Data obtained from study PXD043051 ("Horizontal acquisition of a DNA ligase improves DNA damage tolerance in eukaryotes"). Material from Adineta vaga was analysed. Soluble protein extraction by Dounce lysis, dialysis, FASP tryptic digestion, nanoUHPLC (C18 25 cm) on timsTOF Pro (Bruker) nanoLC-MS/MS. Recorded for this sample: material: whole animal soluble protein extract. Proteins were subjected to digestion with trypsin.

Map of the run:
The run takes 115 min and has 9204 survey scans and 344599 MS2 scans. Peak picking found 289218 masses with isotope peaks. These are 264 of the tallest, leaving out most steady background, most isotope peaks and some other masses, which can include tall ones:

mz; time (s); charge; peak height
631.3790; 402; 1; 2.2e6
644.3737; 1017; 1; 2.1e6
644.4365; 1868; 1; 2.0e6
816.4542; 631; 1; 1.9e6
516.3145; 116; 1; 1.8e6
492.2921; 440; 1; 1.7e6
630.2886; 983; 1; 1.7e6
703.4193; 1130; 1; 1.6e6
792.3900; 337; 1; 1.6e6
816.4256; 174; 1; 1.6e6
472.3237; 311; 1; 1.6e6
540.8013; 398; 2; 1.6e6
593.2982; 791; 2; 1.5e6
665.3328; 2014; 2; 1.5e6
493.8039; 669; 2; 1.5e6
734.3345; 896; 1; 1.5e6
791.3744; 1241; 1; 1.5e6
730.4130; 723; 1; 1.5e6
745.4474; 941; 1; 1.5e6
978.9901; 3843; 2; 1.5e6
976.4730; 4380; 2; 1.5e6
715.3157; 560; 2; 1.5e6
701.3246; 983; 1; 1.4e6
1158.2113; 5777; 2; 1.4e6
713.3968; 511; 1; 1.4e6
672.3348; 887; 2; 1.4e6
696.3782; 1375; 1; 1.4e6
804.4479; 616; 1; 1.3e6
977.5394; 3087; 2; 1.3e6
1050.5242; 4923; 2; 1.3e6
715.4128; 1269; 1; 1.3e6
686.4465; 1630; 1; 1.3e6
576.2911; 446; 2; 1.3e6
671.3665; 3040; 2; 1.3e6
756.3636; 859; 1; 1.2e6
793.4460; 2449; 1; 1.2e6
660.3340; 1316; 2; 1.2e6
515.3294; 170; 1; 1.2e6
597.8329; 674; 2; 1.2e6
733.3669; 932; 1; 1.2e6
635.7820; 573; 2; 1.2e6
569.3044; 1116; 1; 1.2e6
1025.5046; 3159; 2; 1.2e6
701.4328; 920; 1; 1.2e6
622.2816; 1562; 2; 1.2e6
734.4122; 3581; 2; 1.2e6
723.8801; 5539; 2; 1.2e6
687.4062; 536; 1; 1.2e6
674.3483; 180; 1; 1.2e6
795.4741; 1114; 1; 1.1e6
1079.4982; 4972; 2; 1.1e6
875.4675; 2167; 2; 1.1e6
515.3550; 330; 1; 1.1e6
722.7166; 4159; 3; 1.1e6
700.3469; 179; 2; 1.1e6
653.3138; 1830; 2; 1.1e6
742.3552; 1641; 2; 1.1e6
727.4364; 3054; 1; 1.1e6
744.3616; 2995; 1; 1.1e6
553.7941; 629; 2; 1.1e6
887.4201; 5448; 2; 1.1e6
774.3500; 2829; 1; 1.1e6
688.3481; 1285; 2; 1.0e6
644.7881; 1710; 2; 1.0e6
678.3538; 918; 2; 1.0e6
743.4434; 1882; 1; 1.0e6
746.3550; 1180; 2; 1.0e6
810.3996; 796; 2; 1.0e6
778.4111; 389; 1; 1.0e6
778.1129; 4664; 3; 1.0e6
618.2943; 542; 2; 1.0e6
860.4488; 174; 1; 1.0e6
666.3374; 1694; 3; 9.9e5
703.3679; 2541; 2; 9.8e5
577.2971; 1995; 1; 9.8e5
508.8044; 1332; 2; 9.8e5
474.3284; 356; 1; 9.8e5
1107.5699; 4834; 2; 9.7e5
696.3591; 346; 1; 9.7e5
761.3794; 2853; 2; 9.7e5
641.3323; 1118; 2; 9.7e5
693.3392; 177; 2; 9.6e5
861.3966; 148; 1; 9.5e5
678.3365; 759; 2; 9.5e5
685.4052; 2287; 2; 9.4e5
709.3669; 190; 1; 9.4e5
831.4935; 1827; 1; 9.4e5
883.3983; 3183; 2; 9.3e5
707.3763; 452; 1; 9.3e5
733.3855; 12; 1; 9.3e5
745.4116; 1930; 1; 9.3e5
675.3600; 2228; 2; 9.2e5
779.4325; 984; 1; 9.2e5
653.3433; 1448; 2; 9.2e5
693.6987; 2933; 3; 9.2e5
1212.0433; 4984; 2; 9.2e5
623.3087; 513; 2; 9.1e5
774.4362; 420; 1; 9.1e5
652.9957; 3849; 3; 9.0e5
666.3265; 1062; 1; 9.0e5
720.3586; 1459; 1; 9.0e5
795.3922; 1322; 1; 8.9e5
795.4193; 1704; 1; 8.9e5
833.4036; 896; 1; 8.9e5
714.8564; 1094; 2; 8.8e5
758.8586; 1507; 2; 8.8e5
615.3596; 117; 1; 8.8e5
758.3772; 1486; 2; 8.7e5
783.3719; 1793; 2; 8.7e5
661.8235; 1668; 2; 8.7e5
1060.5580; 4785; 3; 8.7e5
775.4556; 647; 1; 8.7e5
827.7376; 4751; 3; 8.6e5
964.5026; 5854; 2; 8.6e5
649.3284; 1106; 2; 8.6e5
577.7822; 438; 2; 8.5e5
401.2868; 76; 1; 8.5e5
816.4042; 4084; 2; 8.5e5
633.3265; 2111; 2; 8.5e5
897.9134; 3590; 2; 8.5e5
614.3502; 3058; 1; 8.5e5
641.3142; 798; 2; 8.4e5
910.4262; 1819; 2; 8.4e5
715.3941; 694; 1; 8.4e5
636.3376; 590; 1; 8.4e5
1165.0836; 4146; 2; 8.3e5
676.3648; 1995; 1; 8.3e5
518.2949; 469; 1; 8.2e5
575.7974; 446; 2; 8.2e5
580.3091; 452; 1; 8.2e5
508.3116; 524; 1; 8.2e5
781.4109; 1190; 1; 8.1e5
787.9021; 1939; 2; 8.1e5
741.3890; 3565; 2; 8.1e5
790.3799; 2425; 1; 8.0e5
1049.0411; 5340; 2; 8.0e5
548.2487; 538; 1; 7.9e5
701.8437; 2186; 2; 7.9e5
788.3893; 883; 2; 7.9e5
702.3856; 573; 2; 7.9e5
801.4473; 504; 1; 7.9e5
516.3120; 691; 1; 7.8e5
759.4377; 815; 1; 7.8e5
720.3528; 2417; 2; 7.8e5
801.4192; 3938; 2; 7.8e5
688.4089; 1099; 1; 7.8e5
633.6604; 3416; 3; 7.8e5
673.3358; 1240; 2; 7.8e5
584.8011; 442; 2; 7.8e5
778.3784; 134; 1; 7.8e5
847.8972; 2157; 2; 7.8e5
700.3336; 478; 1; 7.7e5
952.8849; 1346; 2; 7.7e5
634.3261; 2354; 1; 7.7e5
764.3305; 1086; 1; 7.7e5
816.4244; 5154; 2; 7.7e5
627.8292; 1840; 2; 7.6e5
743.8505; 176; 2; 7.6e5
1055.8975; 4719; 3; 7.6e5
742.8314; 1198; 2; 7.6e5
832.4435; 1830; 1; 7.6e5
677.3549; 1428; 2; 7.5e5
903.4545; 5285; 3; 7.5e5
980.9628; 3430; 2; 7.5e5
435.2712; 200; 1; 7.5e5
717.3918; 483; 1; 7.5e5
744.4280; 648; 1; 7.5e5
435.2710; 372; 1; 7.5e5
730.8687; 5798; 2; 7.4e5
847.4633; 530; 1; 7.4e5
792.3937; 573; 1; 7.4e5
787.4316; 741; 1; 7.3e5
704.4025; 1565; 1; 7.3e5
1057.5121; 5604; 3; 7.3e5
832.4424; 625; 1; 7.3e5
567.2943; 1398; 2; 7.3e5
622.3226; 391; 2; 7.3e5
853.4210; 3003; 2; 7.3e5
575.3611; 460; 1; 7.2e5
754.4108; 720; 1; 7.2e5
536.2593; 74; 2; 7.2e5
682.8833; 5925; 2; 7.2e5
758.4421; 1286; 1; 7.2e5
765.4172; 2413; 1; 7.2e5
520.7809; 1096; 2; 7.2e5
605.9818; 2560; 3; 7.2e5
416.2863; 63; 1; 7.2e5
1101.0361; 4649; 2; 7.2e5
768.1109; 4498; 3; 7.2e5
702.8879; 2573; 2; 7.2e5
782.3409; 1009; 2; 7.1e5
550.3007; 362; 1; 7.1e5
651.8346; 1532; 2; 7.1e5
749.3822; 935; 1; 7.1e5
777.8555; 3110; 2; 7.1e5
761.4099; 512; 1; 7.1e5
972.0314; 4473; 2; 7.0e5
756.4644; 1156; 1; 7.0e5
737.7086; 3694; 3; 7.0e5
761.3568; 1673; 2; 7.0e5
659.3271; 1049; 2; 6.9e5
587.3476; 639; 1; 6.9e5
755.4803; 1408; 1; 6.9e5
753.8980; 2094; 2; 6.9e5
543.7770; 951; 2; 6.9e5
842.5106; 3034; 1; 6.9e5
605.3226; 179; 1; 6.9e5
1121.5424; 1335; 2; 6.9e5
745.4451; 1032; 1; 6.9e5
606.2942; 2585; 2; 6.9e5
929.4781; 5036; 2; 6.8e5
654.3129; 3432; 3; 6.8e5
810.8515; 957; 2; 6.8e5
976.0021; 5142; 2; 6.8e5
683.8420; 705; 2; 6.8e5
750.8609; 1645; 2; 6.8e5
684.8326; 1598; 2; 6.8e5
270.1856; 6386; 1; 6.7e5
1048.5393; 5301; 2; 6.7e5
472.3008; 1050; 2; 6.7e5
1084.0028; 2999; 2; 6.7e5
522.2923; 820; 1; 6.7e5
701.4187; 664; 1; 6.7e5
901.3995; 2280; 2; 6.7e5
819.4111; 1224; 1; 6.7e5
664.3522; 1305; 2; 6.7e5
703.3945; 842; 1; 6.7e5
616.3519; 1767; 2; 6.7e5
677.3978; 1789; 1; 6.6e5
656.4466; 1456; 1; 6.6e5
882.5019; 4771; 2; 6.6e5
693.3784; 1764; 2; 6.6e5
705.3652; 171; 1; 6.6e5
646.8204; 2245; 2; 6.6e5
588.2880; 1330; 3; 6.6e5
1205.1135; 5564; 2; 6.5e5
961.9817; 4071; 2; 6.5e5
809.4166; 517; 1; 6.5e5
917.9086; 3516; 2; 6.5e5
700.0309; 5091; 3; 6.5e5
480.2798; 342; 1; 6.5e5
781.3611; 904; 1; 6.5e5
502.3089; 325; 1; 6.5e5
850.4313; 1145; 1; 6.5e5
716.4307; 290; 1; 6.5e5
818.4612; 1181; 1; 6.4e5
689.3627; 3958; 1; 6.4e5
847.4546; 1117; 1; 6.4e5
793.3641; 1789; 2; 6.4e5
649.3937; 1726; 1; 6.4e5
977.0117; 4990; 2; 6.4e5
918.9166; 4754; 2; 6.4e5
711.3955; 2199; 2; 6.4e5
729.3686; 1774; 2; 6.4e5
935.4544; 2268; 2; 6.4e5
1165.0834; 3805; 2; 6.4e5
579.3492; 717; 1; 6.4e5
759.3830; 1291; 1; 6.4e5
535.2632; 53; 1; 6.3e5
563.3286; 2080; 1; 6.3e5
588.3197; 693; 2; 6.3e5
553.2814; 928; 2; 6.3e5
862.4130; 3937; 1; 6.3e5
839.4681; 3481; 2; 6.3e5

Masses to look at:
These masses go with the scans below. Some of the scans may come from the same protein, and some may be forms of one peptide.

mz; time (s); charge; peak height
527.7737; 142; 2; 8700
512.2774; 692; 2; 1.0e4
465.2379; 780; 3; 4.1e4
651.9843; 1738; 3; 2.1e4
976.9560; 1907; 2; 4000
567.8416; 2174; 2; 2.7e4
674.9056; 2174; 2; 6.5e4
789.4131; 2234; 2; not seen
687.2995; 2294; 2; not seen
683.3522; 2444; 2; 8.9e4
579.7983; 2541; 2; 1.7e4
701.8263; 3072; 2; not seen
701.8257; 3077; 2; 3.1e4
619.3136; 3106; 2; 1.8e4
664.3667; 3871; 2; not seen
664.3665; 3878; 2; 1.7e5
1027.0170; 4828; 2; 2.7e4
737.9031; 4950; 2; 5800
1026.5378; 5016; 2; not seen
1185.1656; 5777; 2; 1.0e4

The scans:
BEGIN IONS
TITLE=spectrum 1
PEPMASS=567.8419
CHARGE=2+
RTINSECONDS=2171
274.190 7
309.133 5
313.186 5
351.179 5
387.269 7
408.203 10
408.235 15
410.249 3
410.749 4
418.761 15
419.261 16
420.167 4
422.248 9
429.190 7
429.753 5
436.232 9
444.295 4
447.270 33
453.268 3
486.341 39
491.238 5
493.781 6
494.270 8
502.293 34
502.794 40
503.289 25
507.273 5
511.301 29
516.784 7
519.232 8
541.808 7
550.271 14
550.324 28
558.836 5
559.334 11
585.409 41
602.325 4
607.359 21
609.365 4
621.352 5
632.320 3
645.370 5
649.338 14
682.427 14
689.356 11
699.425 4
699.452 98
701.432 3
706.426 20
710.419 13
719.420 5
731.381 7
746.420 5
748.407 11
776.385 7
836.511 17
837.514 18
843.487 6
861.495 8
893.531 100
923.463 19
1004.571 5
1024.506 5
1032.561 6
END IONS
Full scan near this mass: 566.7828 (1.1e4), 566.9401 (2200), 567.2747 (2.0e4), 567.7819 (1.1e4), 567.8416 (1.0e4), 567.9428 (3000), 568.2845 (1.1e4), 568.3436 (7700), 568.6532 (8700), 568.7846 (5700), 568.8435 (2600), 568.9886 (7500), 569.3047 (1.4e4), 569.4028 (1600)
Plausible peptides:
  LQGHNVVIVR 0.99
Source protein: Large ribosomal subunit protein uL13 (EDS130_LOCUS13421, A0A814EGL3, Adineta ricciae)
Fragment matches:
y2 274.19
y3 387.27
y4 486.34
y5 585.41
y6 699.45
y7 836.51
y7(2+) 418.76
y8 893.53
y8(2+) 447.27
y9(2+) 511.30
b4 436.23
b5 550.27
b6 649.34
b7 748.41
b8 861.50
y6-17 682.43
y7-17(2+) 410.25
y9-17 1004.57
b6-17 632.32
b7-17 731.38
b8-18 843.49
b8-18(2+) 422.25
a4 408.24
a6 621.35
parent-18(2+) 558.84
parent-17(2+) 559.33
int(GHN) 309.13
int(NVV) 313.19
int(HNV) 351.18
y7(2+) M+1 419.26
y7 M+1 837.51

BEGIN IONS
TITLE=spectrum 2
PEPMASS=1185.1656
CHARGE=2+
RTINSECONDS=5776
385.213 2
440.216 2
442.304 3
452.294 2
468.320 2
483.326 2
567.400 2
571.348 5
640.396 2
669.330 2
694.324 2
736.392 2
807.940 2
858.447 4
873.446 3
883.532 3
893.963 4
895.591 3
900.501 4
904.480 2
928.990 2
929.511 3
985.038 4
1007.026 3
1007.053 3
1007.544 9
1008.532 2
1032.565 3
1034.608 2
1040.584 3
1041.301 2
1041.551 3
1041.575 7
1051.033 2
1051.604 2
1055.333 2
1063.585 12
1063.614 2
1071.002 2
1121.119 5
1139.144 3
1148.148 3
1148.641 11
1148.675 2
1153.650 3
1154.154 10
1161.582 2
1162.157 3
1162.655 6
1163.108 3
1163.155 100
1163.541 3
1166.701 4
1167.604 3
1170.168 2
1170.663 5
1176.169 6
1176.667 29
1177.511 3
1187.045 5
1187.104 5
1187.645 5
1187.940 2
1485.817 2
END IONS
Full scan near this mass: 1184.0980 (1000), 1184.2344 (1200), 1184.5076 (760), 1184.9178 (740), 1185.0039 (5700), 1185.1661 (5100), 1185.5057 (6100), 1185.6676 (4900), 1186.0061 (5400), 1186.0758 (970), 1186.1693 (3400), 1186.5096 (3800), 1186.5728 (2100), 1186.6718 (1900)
Plausible peptides: no confident match

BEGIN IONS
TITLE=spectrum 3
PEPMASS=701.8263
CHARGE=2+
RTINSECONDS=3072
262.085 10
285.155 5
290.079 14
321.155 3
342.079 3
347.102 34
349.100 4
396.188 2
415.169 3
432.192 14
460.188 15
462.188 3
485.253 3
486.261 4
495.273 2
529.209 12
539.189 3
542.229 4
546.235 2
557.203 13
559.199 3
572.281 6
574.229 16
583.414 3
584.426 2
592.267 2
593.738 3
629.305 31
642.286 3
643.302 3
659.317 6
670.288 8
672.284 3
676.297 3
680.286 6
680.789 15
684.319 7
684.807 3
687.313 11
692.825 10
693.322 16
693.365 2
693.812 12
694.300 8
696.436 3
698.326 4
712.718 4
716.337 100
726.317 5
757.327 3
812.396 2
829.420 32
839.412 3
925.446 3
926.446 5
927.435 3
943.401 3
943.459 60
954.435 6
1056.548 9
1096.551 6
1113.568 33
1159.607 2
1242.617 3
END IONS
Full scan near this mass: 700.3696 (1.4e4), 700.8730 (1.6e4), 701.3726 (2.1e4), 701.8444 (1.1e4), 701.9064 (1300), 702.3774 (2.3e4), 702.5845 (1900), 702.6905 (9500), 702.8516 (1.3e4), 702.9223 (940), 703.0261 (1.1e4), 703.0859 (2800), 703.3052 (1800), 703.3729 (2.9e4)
Plausible peptides:
  C[Carbamidomethyl]EGLNISGSFYR 0.99
Source protein: Large ribosomal subunit protein uL13 (EDS130_LOCUS13421, A0A814EGL3, Adineta ricciae)
Fragment matches:
y3 485.25
y4 572.28
y5 629.31
y6 716.34
y7 829.42
y8 943.46
y9 1056.55
y10 1113.57
y11 1242.62
b2 290.08
b3 347.10
b4 460.19
b5 574.23
b6 687.31
y2-17 321.16
y6-18 698.33
y7-17 812.40
y8-18 925.45
y8-17 926.45
y10-17 1096.55
b5-17 557.20
b6-17 670.29
a2 262.09
a4 432.19
a5 546.24
a6 659.32
parent-18(2+) 692.83
int(GLN) 285.16
parent-18(2+) M+1 693.32

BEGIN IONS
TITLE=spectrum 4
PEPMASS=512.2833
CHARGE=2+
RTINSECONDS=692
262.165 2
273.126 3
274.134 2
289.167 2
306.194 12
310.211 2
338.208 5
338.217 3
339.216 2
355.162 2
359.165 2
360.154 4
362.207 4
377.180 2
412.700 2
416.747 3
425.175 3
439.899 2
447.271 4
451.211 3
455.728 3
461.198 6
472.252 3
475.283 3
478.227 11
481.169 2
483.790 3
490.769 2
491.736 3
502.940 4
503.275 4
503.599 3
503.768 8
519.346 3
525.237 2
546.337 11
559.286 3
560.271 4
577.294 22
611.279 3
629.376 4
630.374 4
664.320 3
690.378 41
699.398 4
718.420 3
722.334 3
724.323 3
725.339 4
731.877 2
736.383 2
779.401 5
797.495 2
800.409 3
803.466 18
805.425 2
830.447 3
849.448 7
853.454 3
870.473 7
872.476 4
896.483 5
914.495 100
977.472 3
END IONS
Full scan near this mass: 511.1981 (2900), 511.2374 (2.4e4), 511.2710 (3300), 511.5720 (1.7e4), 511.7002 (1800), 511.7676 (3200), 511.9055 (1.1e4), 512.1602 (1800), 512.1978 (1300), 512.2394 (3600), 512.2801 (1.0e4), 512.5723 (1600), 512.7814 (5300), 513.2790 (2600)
Plausible peptides:
  HT[Dehydrated]IIVTSDR 0.90
Source protein: Uncharacterized protein (XAT740_LOCUS24376, A0A814XIJ8, Adineta ricciae)
Fragment matches:
y3 377.18
y4 478.23
y5 577.29
y6 690.38
y7 803.47
b4 447.27
b5 546.34
b8 849.45
y3-18 359.17
y3-17 360.15
y4-17 461.20
y5-18 559.29
y5-17 560.27
b6-18 629.38
a3 306.19
parent-18(2+) 503.28
parent-17(2+) 503.77
int(T[Dehydrated]II) 310.21

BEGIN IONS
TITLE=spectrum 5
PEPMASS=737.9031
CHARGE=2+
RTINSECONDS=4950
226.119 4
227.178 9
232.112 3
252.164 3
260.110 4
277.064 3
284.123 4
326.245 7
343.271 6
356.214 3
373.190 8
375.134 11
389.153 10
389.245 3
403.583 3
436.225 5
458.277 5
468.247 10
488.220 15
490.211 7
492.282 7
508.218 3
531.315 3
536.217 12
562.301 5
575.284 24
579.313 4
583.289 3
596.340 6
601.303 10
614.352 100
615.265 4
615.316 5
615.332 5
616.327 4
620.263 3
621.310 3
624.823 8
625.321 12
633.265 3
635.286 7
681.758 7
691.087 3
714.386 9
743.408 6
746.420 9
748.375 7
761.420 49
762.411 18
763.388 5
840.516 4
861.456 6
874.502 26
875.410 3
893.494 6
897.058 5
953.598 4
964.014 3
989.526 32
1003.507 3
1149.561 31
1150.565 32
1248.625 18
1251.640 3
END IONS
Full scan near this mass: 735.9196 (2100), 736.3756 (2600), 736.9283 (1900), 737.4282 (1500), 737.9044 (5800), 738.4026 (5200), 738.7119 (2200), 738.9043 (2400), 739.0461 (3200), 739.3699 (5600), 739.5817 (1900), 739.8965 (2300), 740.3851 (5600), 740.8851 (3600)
Plausible peptides:
  LLVC[Carbamidomethyl]DLFPQIEK 0.99
Source protein: Uncharacterized protein (BJG266_LOCUS9505, A0A813YIS2, Adineta steineri)
Fragment matches:
y3 389.25
y5 614.35
y6 761.42
y7 874.50
y8 989.53
y9 1149.56
y9(2+) 575.28
y10 1248.63
y10(2+) 624.82
b2 227.18
b3 326.25
b5 601.30
b6 714.39
b7 861.46
y5-18 596.34
y6-18 743.41
b5-18 583.29
int(PQ) 226.12
int(LVC[Carbamidomethyl]) 373.19
int(VC[Carbamidomethyl]D) 375.13
int(PQIE) 468.25
int(LVC[Carbamidomethyl]D) 488.22
int(C[Carbamidomethyl]DLF) 536.22
y10(2+) M+1 625.32
y9 M+1 1150.57

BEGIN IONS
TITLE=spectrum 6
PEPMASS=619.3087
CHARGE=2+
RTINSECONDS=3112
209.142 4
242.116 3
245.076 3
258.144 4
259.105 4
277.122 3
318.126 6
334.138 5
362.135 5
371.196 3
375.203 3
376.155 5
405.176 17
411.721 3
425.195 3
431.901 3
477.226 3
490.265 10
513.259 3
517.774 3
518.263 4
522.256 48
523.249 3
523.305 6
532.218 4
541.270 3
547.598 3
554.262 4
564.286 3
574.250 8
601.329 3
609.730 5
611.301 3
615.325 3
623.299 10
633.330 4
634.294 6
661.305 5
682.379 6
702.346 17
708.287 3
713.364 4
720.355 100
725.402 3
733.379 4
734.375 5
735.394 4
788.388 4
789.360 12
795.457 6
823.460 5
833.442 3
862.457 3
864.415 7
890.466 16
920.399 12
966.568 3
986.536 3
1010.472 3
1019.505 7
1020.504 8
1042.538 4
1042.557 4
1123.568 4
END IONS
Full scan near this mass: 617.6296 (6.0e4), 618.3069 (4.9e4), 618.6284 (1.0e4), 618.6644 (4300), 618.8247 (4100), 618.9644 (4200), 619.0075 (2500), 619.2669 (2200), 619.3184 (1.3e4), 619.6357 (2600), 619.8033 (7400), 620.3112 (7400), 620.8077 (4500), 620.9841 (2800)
Plausible peptides:
  AFEGIPTPYDK 0.99
Source protein: Large ribosomal subunit protein uL13 (EDS130_LOCUS13421, A0A814EGL3, Adineta ricciae)
Fragment matches:
y4 522.26
y5 623.30
y6 720.36
y7 833.44
y8 890.47
y9 1019.51
b4 405.18
b5 518.26
b6 615.33
y6-18 702.35
a5 490.27
int(FEG) 334.14
int(PTPYD) 574.25
y9 M+1 1020.50

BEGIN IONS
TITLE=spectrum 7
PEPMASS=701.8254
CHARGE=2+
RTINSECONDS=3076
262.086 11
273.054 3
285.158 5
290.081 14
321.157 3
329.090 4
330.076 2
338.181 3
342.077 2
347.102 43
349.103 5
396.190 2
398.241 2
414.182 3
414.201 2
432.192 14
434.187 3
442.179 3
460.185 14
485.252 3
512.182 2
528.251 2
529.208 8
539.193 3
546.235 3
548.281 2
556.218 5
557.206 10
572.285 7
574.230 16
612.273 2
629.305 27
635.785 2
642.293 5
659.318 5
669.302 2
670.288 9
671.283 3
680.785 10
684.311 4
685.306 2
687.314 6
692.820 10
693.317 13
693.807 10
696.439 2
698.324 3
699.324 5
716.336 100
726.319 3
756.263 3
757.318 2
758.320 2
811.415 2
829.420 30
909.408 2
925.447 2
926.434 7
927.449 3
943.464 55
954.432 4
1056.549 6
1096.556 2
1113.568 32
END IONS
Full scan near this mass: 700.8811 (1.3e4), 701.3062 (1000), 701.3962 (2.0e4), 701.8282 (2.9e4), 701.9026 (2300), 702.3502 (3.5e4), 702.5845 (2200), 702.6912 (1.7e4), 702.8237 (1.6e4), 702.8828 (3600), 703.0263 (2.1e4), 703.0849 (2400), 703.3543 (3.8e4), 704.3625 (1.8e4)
Same precursor as scan 3 and at about the same time. Recurring here: that scan's y3, y4, y5, y6, y7, y8, y9 and y10.
Plausible peptides:
  C[Carbamidomethyl]EGLNISGSFYR 0.99
Source protein: Large ribosomal subunit protein uL13 (EDS130_LOCUS13421, A0A814EGL3, Adineta ricciae)
Fragment matches:
y2 338.18
y3 485.25
y4 572.29
y5 629.31
y6 716.34
y7 829.42
y8 943.46
y9 1056.55
y10 1113.57
b2 290.08
b3 347.10
b4 460.19
b5 574.23
b6 687.31
y2-17 321.16
y5-17 612.27
y6-18 698.32
y7-18 811.42
y8-18 925.45
y8-17 926.43
y10-18(2+) 548.28
b3-18 329.09
b4-18 442.18
b5-18 556.22
b5-17 557.21
b6-18 669.30
b6-17 670.29
b7-17 757.32
a2 262.09
a4 432.19
a5 546.24
a6 659.32
parent-18(2+) 692.82
parent-17(2+) 693.32
int(GLN) 285.16
int(GLNI) 398.24
int(EGLN) 414.20

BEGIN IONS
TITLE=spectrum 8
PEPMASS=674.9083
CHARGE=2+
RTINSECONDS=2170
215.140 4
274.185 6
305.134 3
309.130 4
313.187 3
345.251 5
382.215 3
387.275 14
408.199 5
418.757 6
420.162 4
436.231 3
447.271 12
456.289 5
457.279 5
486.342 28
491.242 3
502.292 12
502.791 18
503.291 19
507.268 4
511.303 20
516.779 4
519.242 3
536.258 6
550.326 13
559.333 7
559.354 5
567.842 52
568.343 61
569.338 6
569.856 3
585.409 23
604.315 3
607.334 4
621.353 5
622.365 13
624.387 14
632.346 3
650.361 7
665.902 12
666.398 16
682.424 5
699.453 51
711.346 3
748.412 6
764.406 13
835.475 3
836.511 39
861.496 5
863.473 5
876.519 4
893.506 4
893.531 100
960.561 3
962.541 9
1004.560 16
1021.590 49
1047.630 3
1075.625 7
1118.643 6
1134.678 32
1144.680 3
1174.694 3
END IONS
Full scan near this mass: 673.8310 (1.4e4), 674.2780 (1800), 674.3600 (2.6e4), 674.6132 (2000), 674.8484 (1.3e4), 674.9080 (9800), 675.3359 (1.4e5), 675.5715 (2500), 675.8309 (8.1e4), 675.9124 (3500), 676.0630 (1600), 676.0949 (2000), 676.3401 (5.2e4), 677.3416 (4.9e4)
Relative to scan 1, the neutral mass is about 214.13 Da heavier. The two peak together, so the shorter may have broken off the longer in the ion source. Recurring here: that scan's y4, y5, y6, y7, y7(2+), y8, y8(2+) and y9(2+). Moved by the same mass: scan 1's b4 to 650.36 (b6 here), b5 to 764.41 (b7 here), b6 to 863.47 (b8 here), b7 to 962.54 (b9 here), b8 to 1075.63 (b10 here).
Plausible peptides:
  TILQGHNVVIVR 0.99
Source protein: Large ribosomal subunit protein uL13 (EDS130_LOCUS13421, A0A814EGL3, Adineta ricciae)
Fragment matches:
y2 274.19
y3 387.28
y4 486.34
y5 585.41
y6 699.45
y7 836.51
y7(2+) 418.76
y8 893.53
y8(2+) 447.27
y9 1021.59
y9(2+) 511.30
y10 1134.68
y10(2+) 567.84
y11(2+) 624.39
b2 215.14
b4 456.29
b6 650.36
b7 764.41
b8 863.47
b9 962.54
b10 1075.63
b11 1174.69
y6-17 682.42
y8-17 876.52
y9-17 1004.56
y9-17(2+) 502.79
y10-17(2+) 559.33
b6-18 632.35
a6 622.37
a8 835.48
a10 1047.63
parent-18(2+) 665.90
parent-17(2+) 666.40
int(GHN) 309.13
int(NVV) 313.19
int(GHNV) 408.20
int(LQGH) 436.23
y9-17(2+) M+1 503.29
y10(2+) M+1 568.34

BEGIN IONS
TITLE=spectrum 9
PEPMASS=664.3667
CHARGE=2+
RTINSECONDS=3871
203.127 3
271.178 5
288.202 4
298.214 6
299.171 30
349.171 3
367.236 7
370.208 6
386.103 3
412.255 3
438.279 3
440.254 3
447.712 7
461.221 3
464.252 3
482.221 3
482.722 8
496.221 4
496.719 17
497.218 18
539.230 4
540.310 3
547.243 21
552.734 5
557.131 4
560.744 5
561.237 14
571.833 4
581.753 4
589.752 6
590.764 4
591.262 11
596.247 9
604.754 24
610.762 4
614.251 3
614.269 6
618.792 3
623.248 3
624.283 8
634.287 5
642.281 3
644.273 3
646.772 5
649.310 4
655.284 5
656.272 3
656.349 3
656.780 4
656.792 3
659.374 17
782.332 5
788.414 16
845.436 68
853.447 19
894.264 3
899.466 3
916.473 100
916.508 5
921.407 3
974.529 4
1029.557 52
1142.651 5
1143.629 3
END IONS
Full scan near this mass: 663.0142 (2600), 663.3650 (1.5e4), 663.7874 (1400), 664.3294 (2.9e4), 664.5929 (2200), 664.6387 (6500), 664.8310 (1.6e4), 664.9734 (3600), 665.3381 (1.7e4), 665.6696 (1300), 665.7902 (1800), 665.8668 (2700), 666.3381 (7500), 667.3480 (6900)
Plausible peptides:
  ANLIAGEIEELR 0.75
Fragment matches:
y2 288.20
y5 659.37
y6 788.41
y7 845.44
y8 916.47
y9 1029.56
y10 1142.65
b3 299.17
b4 412.26
b6 540.31
a3 271.18
int(LIA) 298.21

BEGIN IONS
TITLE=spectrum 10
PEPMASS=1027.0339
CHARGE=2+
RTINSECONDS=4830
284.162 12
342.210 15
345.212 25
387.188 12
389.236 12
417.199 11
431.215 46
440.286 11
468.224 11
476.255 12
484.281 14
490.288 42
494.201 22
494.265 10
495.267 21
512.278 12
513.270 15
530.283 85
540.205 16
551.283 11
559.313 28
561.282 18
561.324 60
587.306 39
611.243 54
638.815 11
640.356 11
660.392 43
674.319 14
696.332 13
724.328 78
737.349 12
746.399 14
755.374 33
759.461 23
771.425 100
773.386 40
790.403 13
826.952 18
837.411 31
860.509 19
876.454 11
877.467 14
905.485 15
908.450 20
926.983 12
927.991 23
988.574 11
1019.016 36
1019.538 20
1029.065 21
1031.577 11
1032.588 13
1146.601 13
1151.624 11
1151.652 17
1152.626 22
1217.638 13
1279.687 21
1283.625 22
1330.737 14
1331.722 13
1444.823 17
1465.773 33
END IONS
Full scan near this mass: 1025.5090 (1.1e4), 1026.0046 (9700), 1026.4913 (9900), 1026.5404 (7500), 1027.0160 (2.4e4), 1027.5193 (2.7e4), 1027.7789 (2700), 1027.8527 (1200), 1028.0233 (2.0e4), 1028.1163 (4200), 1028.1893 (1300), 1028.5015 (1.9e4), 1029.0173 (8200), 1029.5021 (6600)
Plausible peptides:
  LSTEVGWQYQTVVATLEK at M+1 0.80
  LSTEVGWQYETVVATLEK 0.10
The fragments do not clearly separate these candidates.
Source protein: a variant or close relative of Large ribosomal subunit protein uL13 (EDS130_LOCUS13421, A0A814EGL3, Adineta ricciae), if the peptide is right
Fragment matches, assuming the first:
y3 389.24
y4 490.29
y5 561.32
y6 660.39
y7 759.46
y8 860.51
y9 988.57
y10 1151.62
y11 1279.69
y11(2+) 640.36
y12 1465.77
b4 431.22
b5 530.28
b6 587.31
b7 773.39
b3-18 284.16
b5-18 512.28
b7-18 755.37
int(TEVG) 387.19
int(STEV) 417.20
y10 M+1 1152.63
Another precursor seems to contribute: DATEHAVLADFIPISEPTK/2 at m/z 1027.53, with y3 345.21, b7 724.33, y7 771.43, b8 837.41, b9 908.45, y9 1031.58, y10 1146.60, y11 1217.64, b12 1283.63

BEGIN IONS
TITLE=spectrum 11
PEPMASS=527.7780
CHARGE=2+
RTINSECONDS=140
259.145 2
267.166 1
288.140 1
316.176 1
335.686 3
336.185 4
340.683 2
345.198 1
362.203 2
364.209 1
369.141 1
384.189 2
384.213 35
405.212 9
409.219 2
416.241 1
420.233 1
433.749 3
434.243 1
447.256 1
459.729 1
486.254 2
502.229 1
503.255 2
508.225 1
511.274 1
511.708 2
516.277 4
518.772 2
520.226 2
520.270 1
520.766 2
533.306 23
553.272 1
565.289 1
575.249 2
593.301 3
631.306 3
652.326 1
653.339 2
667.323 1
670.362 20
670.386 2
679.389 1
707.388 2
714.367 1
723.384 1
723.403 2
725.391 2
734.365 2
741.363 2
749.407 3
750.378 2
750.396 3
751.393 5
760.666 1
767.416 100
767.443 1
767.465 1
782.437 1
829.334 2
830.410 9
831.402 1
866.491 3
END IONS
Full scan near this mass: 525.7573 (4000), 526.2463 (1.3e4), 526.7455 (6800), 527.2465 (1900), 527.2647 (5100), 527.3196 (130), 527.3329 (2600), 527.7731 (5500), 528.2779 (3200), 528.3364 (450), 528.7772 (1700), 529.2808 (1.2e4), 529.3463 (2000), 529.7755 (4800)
Plausible peptides:
  GMVPHKTER 0.99
Source protein: Large ribosomal subunit protein uL13 (EDS130_LOCUS13421, A0A814EGL3, Adineta ricciae)
Fragment matches:
y3 405.21
y4 533.31
y5 670.36
y5(2+) 335.69
y6 767.42
y6(2+) 384.21
y7 866.49
y7(2+) 433.75
b3 288.14
b7 751.39
y4-17 516.28
y5-17 653.34
y6-18 749.41
y6-17 750.40
b7-17 734.37
a7 723.40
parent-18(2+) 518.77

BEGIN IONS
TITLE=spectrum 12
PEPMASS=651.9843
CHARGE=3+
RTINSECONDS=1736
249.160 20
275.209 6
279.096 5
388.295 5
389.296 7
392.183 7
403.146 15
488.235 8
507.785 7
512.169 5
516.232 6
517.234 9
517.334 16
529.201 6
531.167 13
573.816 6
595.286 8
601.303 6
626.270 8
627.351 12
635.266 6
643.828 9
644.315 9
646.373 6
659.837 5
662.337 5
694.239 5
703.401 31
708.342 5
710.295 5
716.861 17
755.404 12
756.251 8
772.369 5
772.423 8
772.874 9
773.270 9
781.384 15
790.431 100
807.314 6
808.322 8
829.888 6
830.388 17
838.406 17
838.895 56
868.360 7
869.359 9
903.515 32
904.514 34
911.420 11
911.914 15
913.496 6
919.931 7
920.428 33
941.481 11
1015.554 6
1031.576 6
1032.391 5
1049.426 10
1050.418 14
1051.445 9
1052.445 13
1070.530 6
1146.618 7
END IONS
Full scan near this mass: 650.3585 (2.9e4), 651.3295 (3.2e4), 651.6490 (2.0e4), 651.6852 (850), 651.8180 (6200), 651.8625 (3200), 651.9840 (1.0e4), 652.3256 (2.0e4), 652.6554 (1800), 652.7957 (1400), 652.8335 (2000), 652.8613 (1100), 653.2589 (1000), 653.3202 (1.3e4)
Plausible peptides:
  IYDENGDNEISGEEIKK at M+1 0.90
Source protein: EF-hand domain-containing protein (IZO911_LOCUS37215, A0A818GHE9, Adineta steineri)
Fragment matches:
y2 275.21
y3 388.30
y4 517.33
y5 646.37
y6 703.40
y7 790.43
y8 903.52
y10 1146.62
y12(2+) 659.84
y13(2+) 716.86
y14(2+) 781.38
y15(2+) 838.90
y16(2+) 920.43
b3 392.18
b5 635.27
b7 807.31
b9 1050.42
y7-18 772.42
y9-18(2+) 507.79
y13-17(2+) 708.34
y14-18(2+) 772.37
y15-18(2+) 829.89
y16-18(2+) 911.42
y16-17(2+) 911.91
b9-18 1032.39
a2 249.16
int(YD) 279.10
int(SGEE) 403.15
y14-18(2+) M+1 772.87
b7 M+1 808.32
y15-18(2+) M+1 830.39
y8 M+1 904.51

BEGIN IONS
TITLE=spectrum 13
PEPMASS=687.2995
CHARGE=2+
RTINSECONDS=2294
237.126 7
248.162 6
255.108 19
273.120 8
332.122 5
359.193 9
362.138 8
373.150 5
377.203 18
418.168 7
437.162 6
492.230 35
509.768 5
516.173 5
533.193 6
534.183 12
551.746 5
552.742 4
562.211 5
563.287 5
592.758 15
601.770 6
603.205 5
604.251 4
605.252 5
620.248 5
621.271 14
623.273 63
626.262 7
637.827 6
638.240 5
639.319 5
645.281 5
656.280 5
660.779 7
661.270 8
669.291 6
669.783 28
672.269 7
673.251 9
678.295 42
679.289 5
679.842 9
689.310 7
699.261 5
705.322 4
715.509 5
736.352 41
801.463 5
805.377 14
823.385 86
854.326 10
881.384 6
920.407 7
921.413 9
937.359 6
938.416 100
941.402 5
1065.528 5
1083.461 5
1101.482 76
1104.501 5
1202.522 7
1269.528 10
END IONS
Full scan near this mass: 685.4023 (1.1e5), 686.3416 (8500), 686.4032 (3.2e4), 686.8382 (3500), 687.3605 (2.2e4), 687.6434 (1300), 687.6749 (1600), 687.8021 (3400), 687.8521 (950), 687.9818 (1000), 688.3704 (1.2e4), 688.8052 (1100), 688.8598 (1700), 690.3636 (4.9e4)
Plausible peptides:
  NGTYDSLMDETK 0.99
Source protein: EF-hand domain-containing protein (IZO911_LOCUS37215, A0A818GHE9, Adineta steineri)
Fragment matches:
y2 248.16
y3 377.20
y4 492.23
y5 623.27
y6 736.35
y7 823.39
y8 938.42
y9 1101.48
y10 1202.52
y10(2+) 601.77
b3 273.12
b6 638.24
y3-18 359.19
y5-18 605.25
y7-18 805.38
y8-18 920.41
y9-18 1083.46
y10-18(2+) 592.76
y11-18(2+) 621.27
b3-18 255.11
b4-18 418.17
b5-18 533.19
b5-17 534.18
parent-18(2+) 678.30

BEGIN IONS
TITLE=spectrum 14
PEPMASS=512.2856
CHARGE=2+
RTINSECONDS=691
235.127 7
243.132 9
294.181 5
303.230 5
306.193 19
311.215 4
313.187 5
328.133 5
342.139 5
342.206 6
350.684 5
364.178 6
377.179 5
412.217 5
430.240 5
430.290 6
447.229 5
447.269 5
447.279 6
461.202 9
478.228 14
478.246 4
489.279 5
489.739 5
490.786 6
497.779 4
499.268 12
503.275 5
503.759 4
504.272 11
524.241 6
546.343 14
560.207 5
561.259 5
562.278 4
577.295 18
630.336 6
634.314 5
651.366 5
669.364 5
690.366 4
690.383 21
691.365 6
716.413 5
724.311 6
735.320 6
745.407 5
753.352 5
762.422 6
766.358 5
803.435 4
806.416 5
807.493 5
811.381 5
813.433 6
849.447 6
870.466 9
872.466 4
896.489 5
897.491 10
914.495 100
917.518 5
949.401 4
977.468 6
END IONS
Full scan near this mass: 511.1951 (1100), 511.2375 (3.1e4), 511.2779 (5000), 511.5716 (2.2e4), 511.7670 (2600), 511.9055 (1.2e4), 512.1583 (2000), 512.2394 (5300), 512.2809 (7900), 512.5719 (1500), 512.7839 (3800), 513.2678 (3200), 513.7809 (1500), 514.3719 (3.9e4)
Same precursor as scan 4 and at about the same time. Shared peaks include scan 4's b4, b5, b8, y3, y4, y5 and y6.
Plausible peptides:
  HT[Dehydrated]IIVTSDR 0.85
Source protein: Uncharacterized protein (XAT740_LOCUS24376, A0A814XIJ8, Adineta ricciae)
Fragment matches:
y3 377.18
y4 478.23
y5 577.30
y6 690.38
b4 447.27
b5 546.34
b8 849.45
y4-17 461.20
b7-18 716.41
a3 306.19
parent-18(2+) 503.28

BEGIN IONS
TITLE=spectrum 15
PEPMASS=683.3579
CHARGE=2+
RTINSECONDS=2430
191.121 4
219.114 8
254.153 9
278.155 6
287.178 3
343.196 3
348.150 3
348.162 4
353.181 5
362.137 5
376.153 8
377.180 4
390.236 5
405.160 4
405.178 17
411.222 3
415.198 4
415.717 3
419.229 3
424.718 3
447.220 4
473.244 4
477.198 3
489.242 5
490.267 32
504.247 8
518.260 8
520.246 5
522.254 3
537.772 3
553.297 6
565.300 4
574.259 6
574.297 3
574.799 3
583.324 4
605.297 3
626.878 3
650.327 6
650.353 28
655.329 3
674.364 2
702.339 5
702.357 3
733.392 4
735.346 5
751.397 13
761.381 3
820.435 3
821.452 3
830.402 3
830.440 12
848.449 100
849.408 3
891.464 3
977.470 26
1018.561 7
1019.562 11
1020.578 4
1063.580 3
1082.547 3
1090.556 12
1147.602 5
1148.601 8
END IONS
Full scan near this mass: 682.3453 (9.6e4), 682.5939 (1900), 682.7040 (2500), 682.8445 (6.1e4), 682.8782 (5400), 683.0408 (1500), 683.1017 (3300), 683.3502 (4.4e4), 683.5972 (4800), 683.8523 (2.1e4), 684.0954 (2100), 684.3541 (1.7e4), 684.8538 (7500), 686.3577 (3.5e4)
Against scan 6, this peptide measures about 128.10 Da heavier. Recurring here: scan 6's b4 and b5. Moved by the same mass: that scan's y4 to 650.35 (y5 here), y5 to 751.40 (y6 here), y6 to 848.45 (y7 here), y8 to 1018.56 (y9 here), y9 to 1147.60 (y10 here).
Plausible peptides:
  AFEGIPTPYDKK 0.99
Source protein: Large ribosomal subunit protein uL13 (EDS130_LOCUS13421, A0A814EGL3, Adineta ricciae)
Fragment matches:
y3 390.24
y4 553.30
y5 650.35
y6 751.40
y7 848.45
y9 1018.56
y10 1147.60
y10(2+) 574.30
b2 219.11
b3 348.15
b4 405.18
b5 518.26
y6-18 733.39
y7-18 830.44
y7-18(2+) 415.72
y10-18(2+) 565.30
a2 191.12
a4 377.18
a5 490.27
int(PYD) 376.15
int(FEGI) 447.22
int(TPYD) 477.20
int(PYDK) 504.25
y10(2+) M+1 574.80

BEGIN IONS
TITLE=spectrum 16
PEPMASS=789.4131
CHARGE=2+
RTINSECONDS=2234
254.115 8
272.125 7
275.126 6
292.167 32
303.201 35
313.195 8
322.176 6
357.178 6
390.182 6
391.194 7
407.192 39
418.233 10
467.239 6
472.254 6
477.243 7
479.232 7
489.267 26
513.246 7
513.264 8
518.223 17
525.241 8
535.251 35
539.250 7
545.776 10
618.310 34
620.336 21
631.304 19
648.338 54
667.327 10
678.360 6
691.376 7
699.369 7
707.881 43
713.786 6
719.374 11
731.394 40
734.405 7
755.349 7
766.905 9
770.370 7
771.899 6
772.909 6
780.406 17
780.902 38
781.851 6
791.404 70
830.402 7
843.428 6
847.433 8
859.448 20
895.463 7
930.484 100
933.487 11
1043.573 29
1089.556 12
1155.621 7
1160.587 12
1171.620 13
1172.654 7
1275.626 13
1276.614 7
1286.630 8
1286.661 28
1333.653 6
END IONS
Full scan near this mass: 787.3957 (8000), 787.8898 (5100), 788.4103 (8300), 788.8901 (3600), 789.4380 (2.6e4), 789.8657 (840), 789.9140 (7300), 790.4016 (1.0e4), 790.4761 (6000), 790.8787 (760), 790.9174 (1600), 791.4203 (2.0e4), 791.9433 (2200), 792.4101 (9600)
Plausible peptides:
  YKDQIAQLEADGVK 0.99
Source protein: Uncharacterized protein (XAT740_LOCUS24376, A0A814XIJ8, Adineta ricciae)
Fragment matches:
y3 303.20
y4 418.23
y5 489.27
y6 618.31
y7 731.39
y8 859.45
y9 930.48
y10 1043.57
y11 1171.62
y12 1286.66
y13(2+) 707.88
b2 292.17
b3 407.19
b4 535.25
b5 648.34
b6 719.37
b7 847.43
b9 1089.56
b10 1160.59
b11 1275.63
y13-17(2+) 699.37
b4-17 518.22
b5-17 631.30
b7-17 830.40
b8-17(2+) 472.25
a5 620.34
a6 691.38
parent-18(2+) 780.41
parent-17(2+) 780.90
int(DGV) 272.13
int(DQI) 357.18

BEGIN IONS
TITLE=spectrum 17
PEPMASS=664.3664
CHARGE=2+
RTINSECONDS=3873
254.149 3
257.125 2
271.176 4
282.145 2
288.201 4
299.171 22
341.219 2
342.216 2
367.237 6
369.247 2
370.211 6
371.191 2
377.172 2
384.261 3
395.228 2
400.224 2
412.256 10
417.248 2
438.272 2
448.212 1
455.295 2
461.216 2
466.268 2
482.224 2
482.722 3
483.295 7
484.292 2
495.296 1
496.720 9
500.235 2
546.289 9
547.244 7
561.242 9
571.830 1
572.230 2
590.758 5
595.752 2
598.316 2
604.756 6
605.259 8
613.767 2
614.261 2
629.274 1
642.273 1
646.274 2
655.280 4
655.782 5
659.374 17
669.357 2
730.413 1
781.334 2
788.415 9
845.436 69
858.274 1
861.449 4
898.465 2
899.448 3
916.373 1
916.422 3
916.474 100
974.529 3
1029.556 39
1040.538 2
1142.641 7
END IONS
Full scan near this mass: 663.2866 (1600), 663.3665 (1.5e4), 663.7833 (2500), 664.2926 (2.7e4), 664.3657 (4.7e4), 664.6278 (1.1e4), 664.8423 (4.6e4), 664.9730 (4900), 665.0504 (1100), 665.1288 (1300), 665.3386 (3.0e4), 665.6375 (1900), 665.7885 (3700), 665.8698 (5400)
Plausible peptides:
  ANLIAGEIEELR 0.75
Fragment matches:
y2 288.20
y3 417.25
y4 546.29
y5 659.37
y6 788.42
y7 845.44
y8 916.47
y9 1029.56
y10 1142.64
y10(2+) 571.83
b3 299.17
b4 412.26
b5 483.30
b7 669.36
b10 1040.54
y3-17 400.22
y8-18 898.47
y8-17 899.45
b3-17 282.15
b4-17 395.23
b5-17 466.27
a3 271.18
a4 384.26
a5 455.30
int(NLI) 341.22
int(IAGE) 371.19

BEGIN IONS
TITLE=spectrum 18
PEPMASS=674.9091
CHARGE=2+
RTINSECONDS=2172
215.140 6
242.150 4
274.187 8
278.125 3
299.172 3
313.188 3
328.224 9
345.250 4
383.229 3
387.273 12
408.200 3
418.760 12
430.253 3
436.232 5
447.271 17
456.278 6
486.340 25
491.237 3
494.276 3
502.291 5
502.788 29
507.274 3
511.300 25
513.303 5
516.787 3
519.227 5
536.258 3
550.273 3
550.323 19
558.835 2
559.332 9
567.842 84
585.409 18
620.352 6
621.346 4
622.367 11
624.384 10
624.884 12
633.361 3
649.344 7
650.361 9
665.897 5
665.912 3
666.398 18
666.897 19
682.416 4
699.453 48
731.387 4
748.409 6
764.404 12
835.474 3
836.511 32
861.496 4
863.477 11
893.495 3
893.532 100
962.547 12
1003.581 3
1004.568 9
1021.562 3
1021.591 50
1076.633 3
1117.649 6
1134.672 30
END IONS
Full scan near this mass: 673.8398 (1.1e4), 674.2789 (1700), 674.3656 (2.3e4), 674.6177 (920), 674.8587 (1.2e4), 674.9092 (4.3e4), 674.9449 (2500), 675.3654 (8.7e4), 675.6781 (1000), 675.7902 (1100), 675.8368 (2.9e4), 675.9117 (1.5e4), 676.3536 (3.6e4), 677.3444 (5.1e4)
The same precursor as scan 8 and at about the same time. Recurring here: scan 8's y7(2+), y8, y8(2+), y9, y9(2+), y10, y10(2+) and y11(2+).
Plausible peptides:
  TILQGHNVVIVR 0.99
Source protein: Large ribosomal subunit protein uL13 (EDS130_LOCUS13421, A0A814EGL3, Adineta ricciae)
Fragment matches:
y2 274.19
y3 387.27
y4 486.34
y5 585.41
y6 699.45
y7 836.51
y7(2+) 418.76
y8 893.53
y8(2+) 447.27
y9 1021.59
y9(2+) 511.30
y10 1134.67
y10(2+) 567.84
y11(2+) 624.38
b2 215.14
b3 328.22
b4 456.28
b5 513.30
b6 650.36
b7 764.40
b8 863.48
b9 962.55
y9-17 1004.57
y9-17(2+) 502.79
y10-17 1117.65
y10-17(2+) 559.33
a6 622.37
a8 835.47
parent-18(2+) 665.90
parent-17(2+) 666.40
int(LQ) 242.15
int(LQG) 299.17
int(NVV) 313.19
int(GHNV) 408.20
int(LQGH) 436.23
y11(2+) M+1 624.88
parent-17(2+) M+1 666.90

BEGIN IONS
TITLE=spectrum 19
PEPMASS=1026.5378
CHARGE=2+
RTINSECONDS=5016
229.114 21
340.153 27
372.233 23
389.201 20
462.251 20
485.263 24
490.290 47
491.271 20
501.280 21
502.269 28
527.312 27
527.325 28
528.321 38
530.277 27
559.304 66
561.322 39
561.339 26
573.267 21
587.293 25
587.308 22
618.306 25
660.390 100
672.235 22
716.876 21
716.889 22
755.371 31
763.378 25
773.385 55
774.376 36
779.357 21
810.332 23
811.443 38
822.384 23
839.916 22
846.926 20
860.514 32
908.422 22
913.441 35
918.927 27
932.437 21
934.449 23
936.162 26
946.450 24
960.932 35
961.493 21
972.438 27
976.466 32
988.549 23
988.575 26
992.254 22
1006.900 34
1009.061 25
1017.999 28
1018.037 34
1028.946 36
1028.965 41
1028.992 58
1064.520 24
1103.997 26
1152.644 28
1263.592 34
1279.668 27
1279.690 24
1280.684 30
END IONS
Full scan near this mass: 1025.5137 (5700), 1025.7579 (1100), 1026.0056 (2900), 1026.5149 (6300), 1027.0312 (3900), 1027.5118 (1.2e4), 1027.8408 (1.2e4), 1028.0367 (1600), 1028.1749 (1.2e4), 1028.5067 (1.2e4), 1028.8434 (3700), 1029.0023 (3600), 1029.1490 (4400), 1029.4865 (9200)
Plausible peptides:
  LSTEVGWQYQTVVATLEK 0.99
Source protein: a variant or close relative of Large ribosomal subunit protein uL13 (EDS130_LOCUS13421, A0A814EGL3, Adineta ricciae)
Fragment matches:
y4 490.29
y5 561.32
y6 660.39
y8 860.51
y9 988.58
y11 1279.69
y14(2+) 811.44
b5 530.28
b6 587.31
b7 773.39
b9 1064.52
y17-17(2+) 961.49
b7-18 755.37
parent-17(2+) 1018.04
y11 M+1 1280.68

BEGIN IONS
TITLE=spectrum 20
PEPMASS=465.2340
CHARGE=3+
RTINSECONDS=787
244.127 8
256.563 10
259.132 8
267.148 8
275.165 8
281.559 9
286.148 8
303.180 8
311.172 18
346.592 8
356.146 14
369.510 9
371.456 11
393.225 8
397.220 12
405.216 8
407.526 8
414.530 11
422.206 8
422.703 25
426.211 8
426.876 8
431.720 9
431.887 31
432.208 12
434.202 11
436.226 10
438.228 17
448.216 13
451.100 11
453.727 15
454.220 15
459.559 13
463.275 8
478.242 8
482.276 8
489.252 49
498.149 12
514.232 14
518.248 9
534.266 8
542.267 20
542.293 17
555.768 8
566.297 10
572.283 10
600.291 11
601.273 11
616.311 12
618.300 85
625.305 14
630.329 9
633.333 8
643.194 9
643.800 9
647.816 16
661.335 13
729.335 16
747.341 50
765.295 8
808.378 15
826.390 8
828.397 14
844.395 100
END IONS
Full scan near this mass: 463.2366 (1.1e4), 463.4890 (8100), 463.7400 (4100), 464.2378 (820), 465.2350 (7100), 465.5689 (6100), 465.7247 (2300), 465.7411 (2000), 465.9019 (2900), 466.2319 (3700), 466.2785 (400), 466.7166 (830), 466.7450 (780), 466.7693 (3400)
Plausible peptides: not identified

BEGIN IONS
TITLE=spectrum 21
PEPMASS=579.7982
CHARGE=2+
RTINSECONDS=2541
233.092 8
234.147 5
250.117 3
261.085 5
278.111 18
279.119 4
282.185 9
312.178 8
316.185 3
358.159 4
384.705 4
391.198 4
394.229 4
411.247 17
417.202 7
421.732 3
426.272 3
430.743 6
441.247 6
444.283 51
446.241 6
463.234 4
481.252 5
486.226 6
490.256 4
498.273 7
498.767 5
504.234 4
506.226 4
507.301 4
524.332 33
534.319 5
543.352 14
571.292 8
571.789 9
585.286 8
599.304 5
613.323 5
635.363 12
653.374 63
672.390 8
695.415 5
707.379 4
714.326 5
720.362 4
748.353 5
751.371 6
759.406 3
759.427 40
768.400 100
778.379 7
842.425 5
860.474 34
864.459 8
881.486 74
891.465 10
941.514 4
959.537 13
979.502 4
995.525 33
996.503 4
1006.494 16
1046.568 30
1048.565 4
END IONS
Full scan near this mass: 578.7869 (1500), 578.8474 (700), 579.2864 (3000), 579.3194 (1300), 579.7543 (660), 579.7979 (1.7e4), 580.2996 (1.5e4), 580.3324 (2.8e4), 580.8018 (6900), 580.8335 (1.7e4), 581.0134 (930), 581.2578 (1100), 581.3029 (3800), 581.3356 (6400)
Plausible peptides:
  YNLDELVHR 0.99
Source protein: Uncharacterized protein (XAT740_LOCUS24376, A0A814XIJ8, Adineta ricciae)
Fragment matches:
y2 312.18
y3 411.25
y4 524.33
y5 653.37
y6 768.40
y6(2+) 384.71
y7 881.49
y7(2+) 441.25
y8 995.53
y8(2+) 498.27
b2 278.11
b3 391.20
b4 506.23
b6 748.35
y4-17 507.30
y5-18 635.36
y6-17 751.37
y7-17 864.46
b2-17 261.09
a2 250.12
a6 720.36
parent-17(2+) 571.29
int(LDE) 358.16
parent-17(2+) M+1 571.79
Another precursor seems to contribute: ISVTSEVPLSK/2 at m/z 580.33, with y2 234.15, y4 444.28, y5 543.35, y6 672.39, y7 759.43, y8 860.47, y9 959.54, y10 1046.57

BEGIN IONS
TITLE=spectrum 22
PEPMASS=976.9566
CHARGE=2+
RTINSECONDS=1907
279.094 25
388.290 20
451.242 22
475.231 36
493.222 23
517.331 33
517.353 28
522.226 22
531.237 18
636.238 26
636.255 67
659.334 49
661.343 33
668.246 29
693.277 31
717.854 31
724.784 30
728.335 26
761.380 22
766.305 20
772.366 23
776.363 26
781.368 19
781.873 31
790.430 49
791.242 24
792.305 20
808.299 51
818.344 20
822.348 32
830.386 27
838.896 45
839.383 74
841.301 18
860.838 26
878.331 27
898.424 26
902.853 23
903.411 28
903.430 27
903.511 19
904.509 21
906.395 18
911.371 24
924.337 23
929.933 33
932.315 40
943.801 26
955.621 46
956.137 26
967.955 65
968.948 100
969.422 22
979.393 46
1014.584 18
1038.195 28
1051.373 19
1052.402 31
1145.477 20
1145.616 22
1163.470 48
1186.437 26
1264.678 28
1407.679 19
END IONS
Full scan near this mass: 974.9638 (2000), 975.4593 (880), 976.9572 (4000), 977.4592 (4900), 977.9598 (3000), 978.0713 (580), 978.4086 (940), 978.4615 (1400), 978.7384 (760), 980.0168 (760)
Plausible peptides:
  IYDENGDNEISGEEIKK 0.90
Source protein: EF-hand domain-containing protein (IZO911_LOCUS37215, A0A818GHE9, Adineta steineri)
Fragment matches:
y3 388.29
y4 517.33
y7 790.43
y8 903.51
y14(2+) 781.37
b10 1163.47
y14-18(2+) 772.37
b10-18 1145.48
parent-18(2+) 967.96
y14(2+) M+1 781.87
y8 M+1 904.51

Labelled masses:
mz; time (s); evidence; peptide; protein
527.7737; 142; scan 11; GMVPHKTER; Large ribosomal subunit protein uL13 (A0A814EGL3)
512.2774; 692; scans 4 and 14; HT[Dehydrated]IIVTSDR; Uncharacterized protein (A0A814XIJ8)
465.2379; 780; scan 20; unassigned; -
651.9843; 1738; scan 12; IYDENGDNEISGEEIKK at M+1; EF-hand domain-containing protein (A0A818GHE9)
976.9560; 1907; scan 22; IYDENGDNEISGEEIKK; EF-hand domain-containing protein (A0A818GHE9)
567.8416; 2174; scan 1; LQGHNVVIVR; Large ribosomal subunit protein uL13 (A0A814EGL3)
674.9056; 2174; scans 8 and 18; TILQGHNVVIVR; Large ribosomal subunit protein uL13 (A0A814EGL3)
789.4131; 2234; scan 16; YKDQIAQLEADGVK; Uncharacterized protein (A0A814XIJ8)
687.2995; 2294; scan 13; NGTYDSLMDETK; EF-hand domain-containing protein (A0A818GHE9)
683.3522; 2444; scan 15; AFEGIPTPYDKK; Large ribosomal subunit protein uL13 (A0A814EGL3)
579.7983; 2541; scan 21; YNLDELVHR; Uncharacterized protein (A0A814XIJ8)
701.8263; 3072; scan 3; C[Carbamidomethyl]EGLNISGSFYR; Large ribosomal subunit protein uL13 (A0A814EGL3)
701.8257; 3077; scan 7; C[Carbamidomethyl]EGLNISGSFYR; Large ribosomal subunit protein uL13 (A0A814EGL3)
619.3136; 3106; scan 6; AFEGIPTPYDK; Large ribosomal subunit protein uL13 (A0A814EGL3)
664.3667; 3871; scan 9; ANLIAGEIEELR (uncertain); -
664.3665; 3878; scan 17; ANLIAGEIEELR (uncertain); -
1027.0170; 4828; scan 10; LSTEVGWQYQTVVATLEK at M+1 (uncertain); a variant or close relative of Large ribosomal subunit protein uL13 (A0A814EGL3), if the peptide is right
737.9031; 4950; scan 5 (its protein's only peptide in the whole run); LLVC[Carbamidomethyl]DLFPQIEK; Uncharacterized protein (A0A813YIS2) (rests on one peptide)
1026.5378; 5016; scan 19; LSTEVGWQYQTVVATLEK; a variant or close relative of Large ribosomal subunit protein uL13 (A0A814EGL3)
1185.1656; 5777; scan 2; unassigned; -

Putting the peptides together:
- Scans 1, 3, 6, 7, 8, 11, 15, 18 and 19: 7 peptides of Large ribosomal subunit protein uL13 (EDS130_LOCUS13421, A0A814EGL3, Adineta ricciae) or of its close relatives. Scan 10 may belong here too.
- Scans 4, 14, 16 and 21: 3 peptides of Uncharacterized protein (XAT740_LOCUS24376, A0A814XIJ8, Adineta ricciae). These scans cover residues 185-198, 435-443 and 493-501 of its 506 residues.
- Scans 12, 13 and 22: 2 peptides of EF-hand domain-containing protein (IZO911_LOCUS37215, A0A818GHE9, Adineta steineri). These scans cover residues 5-16 and 112-128 of its 195 residues.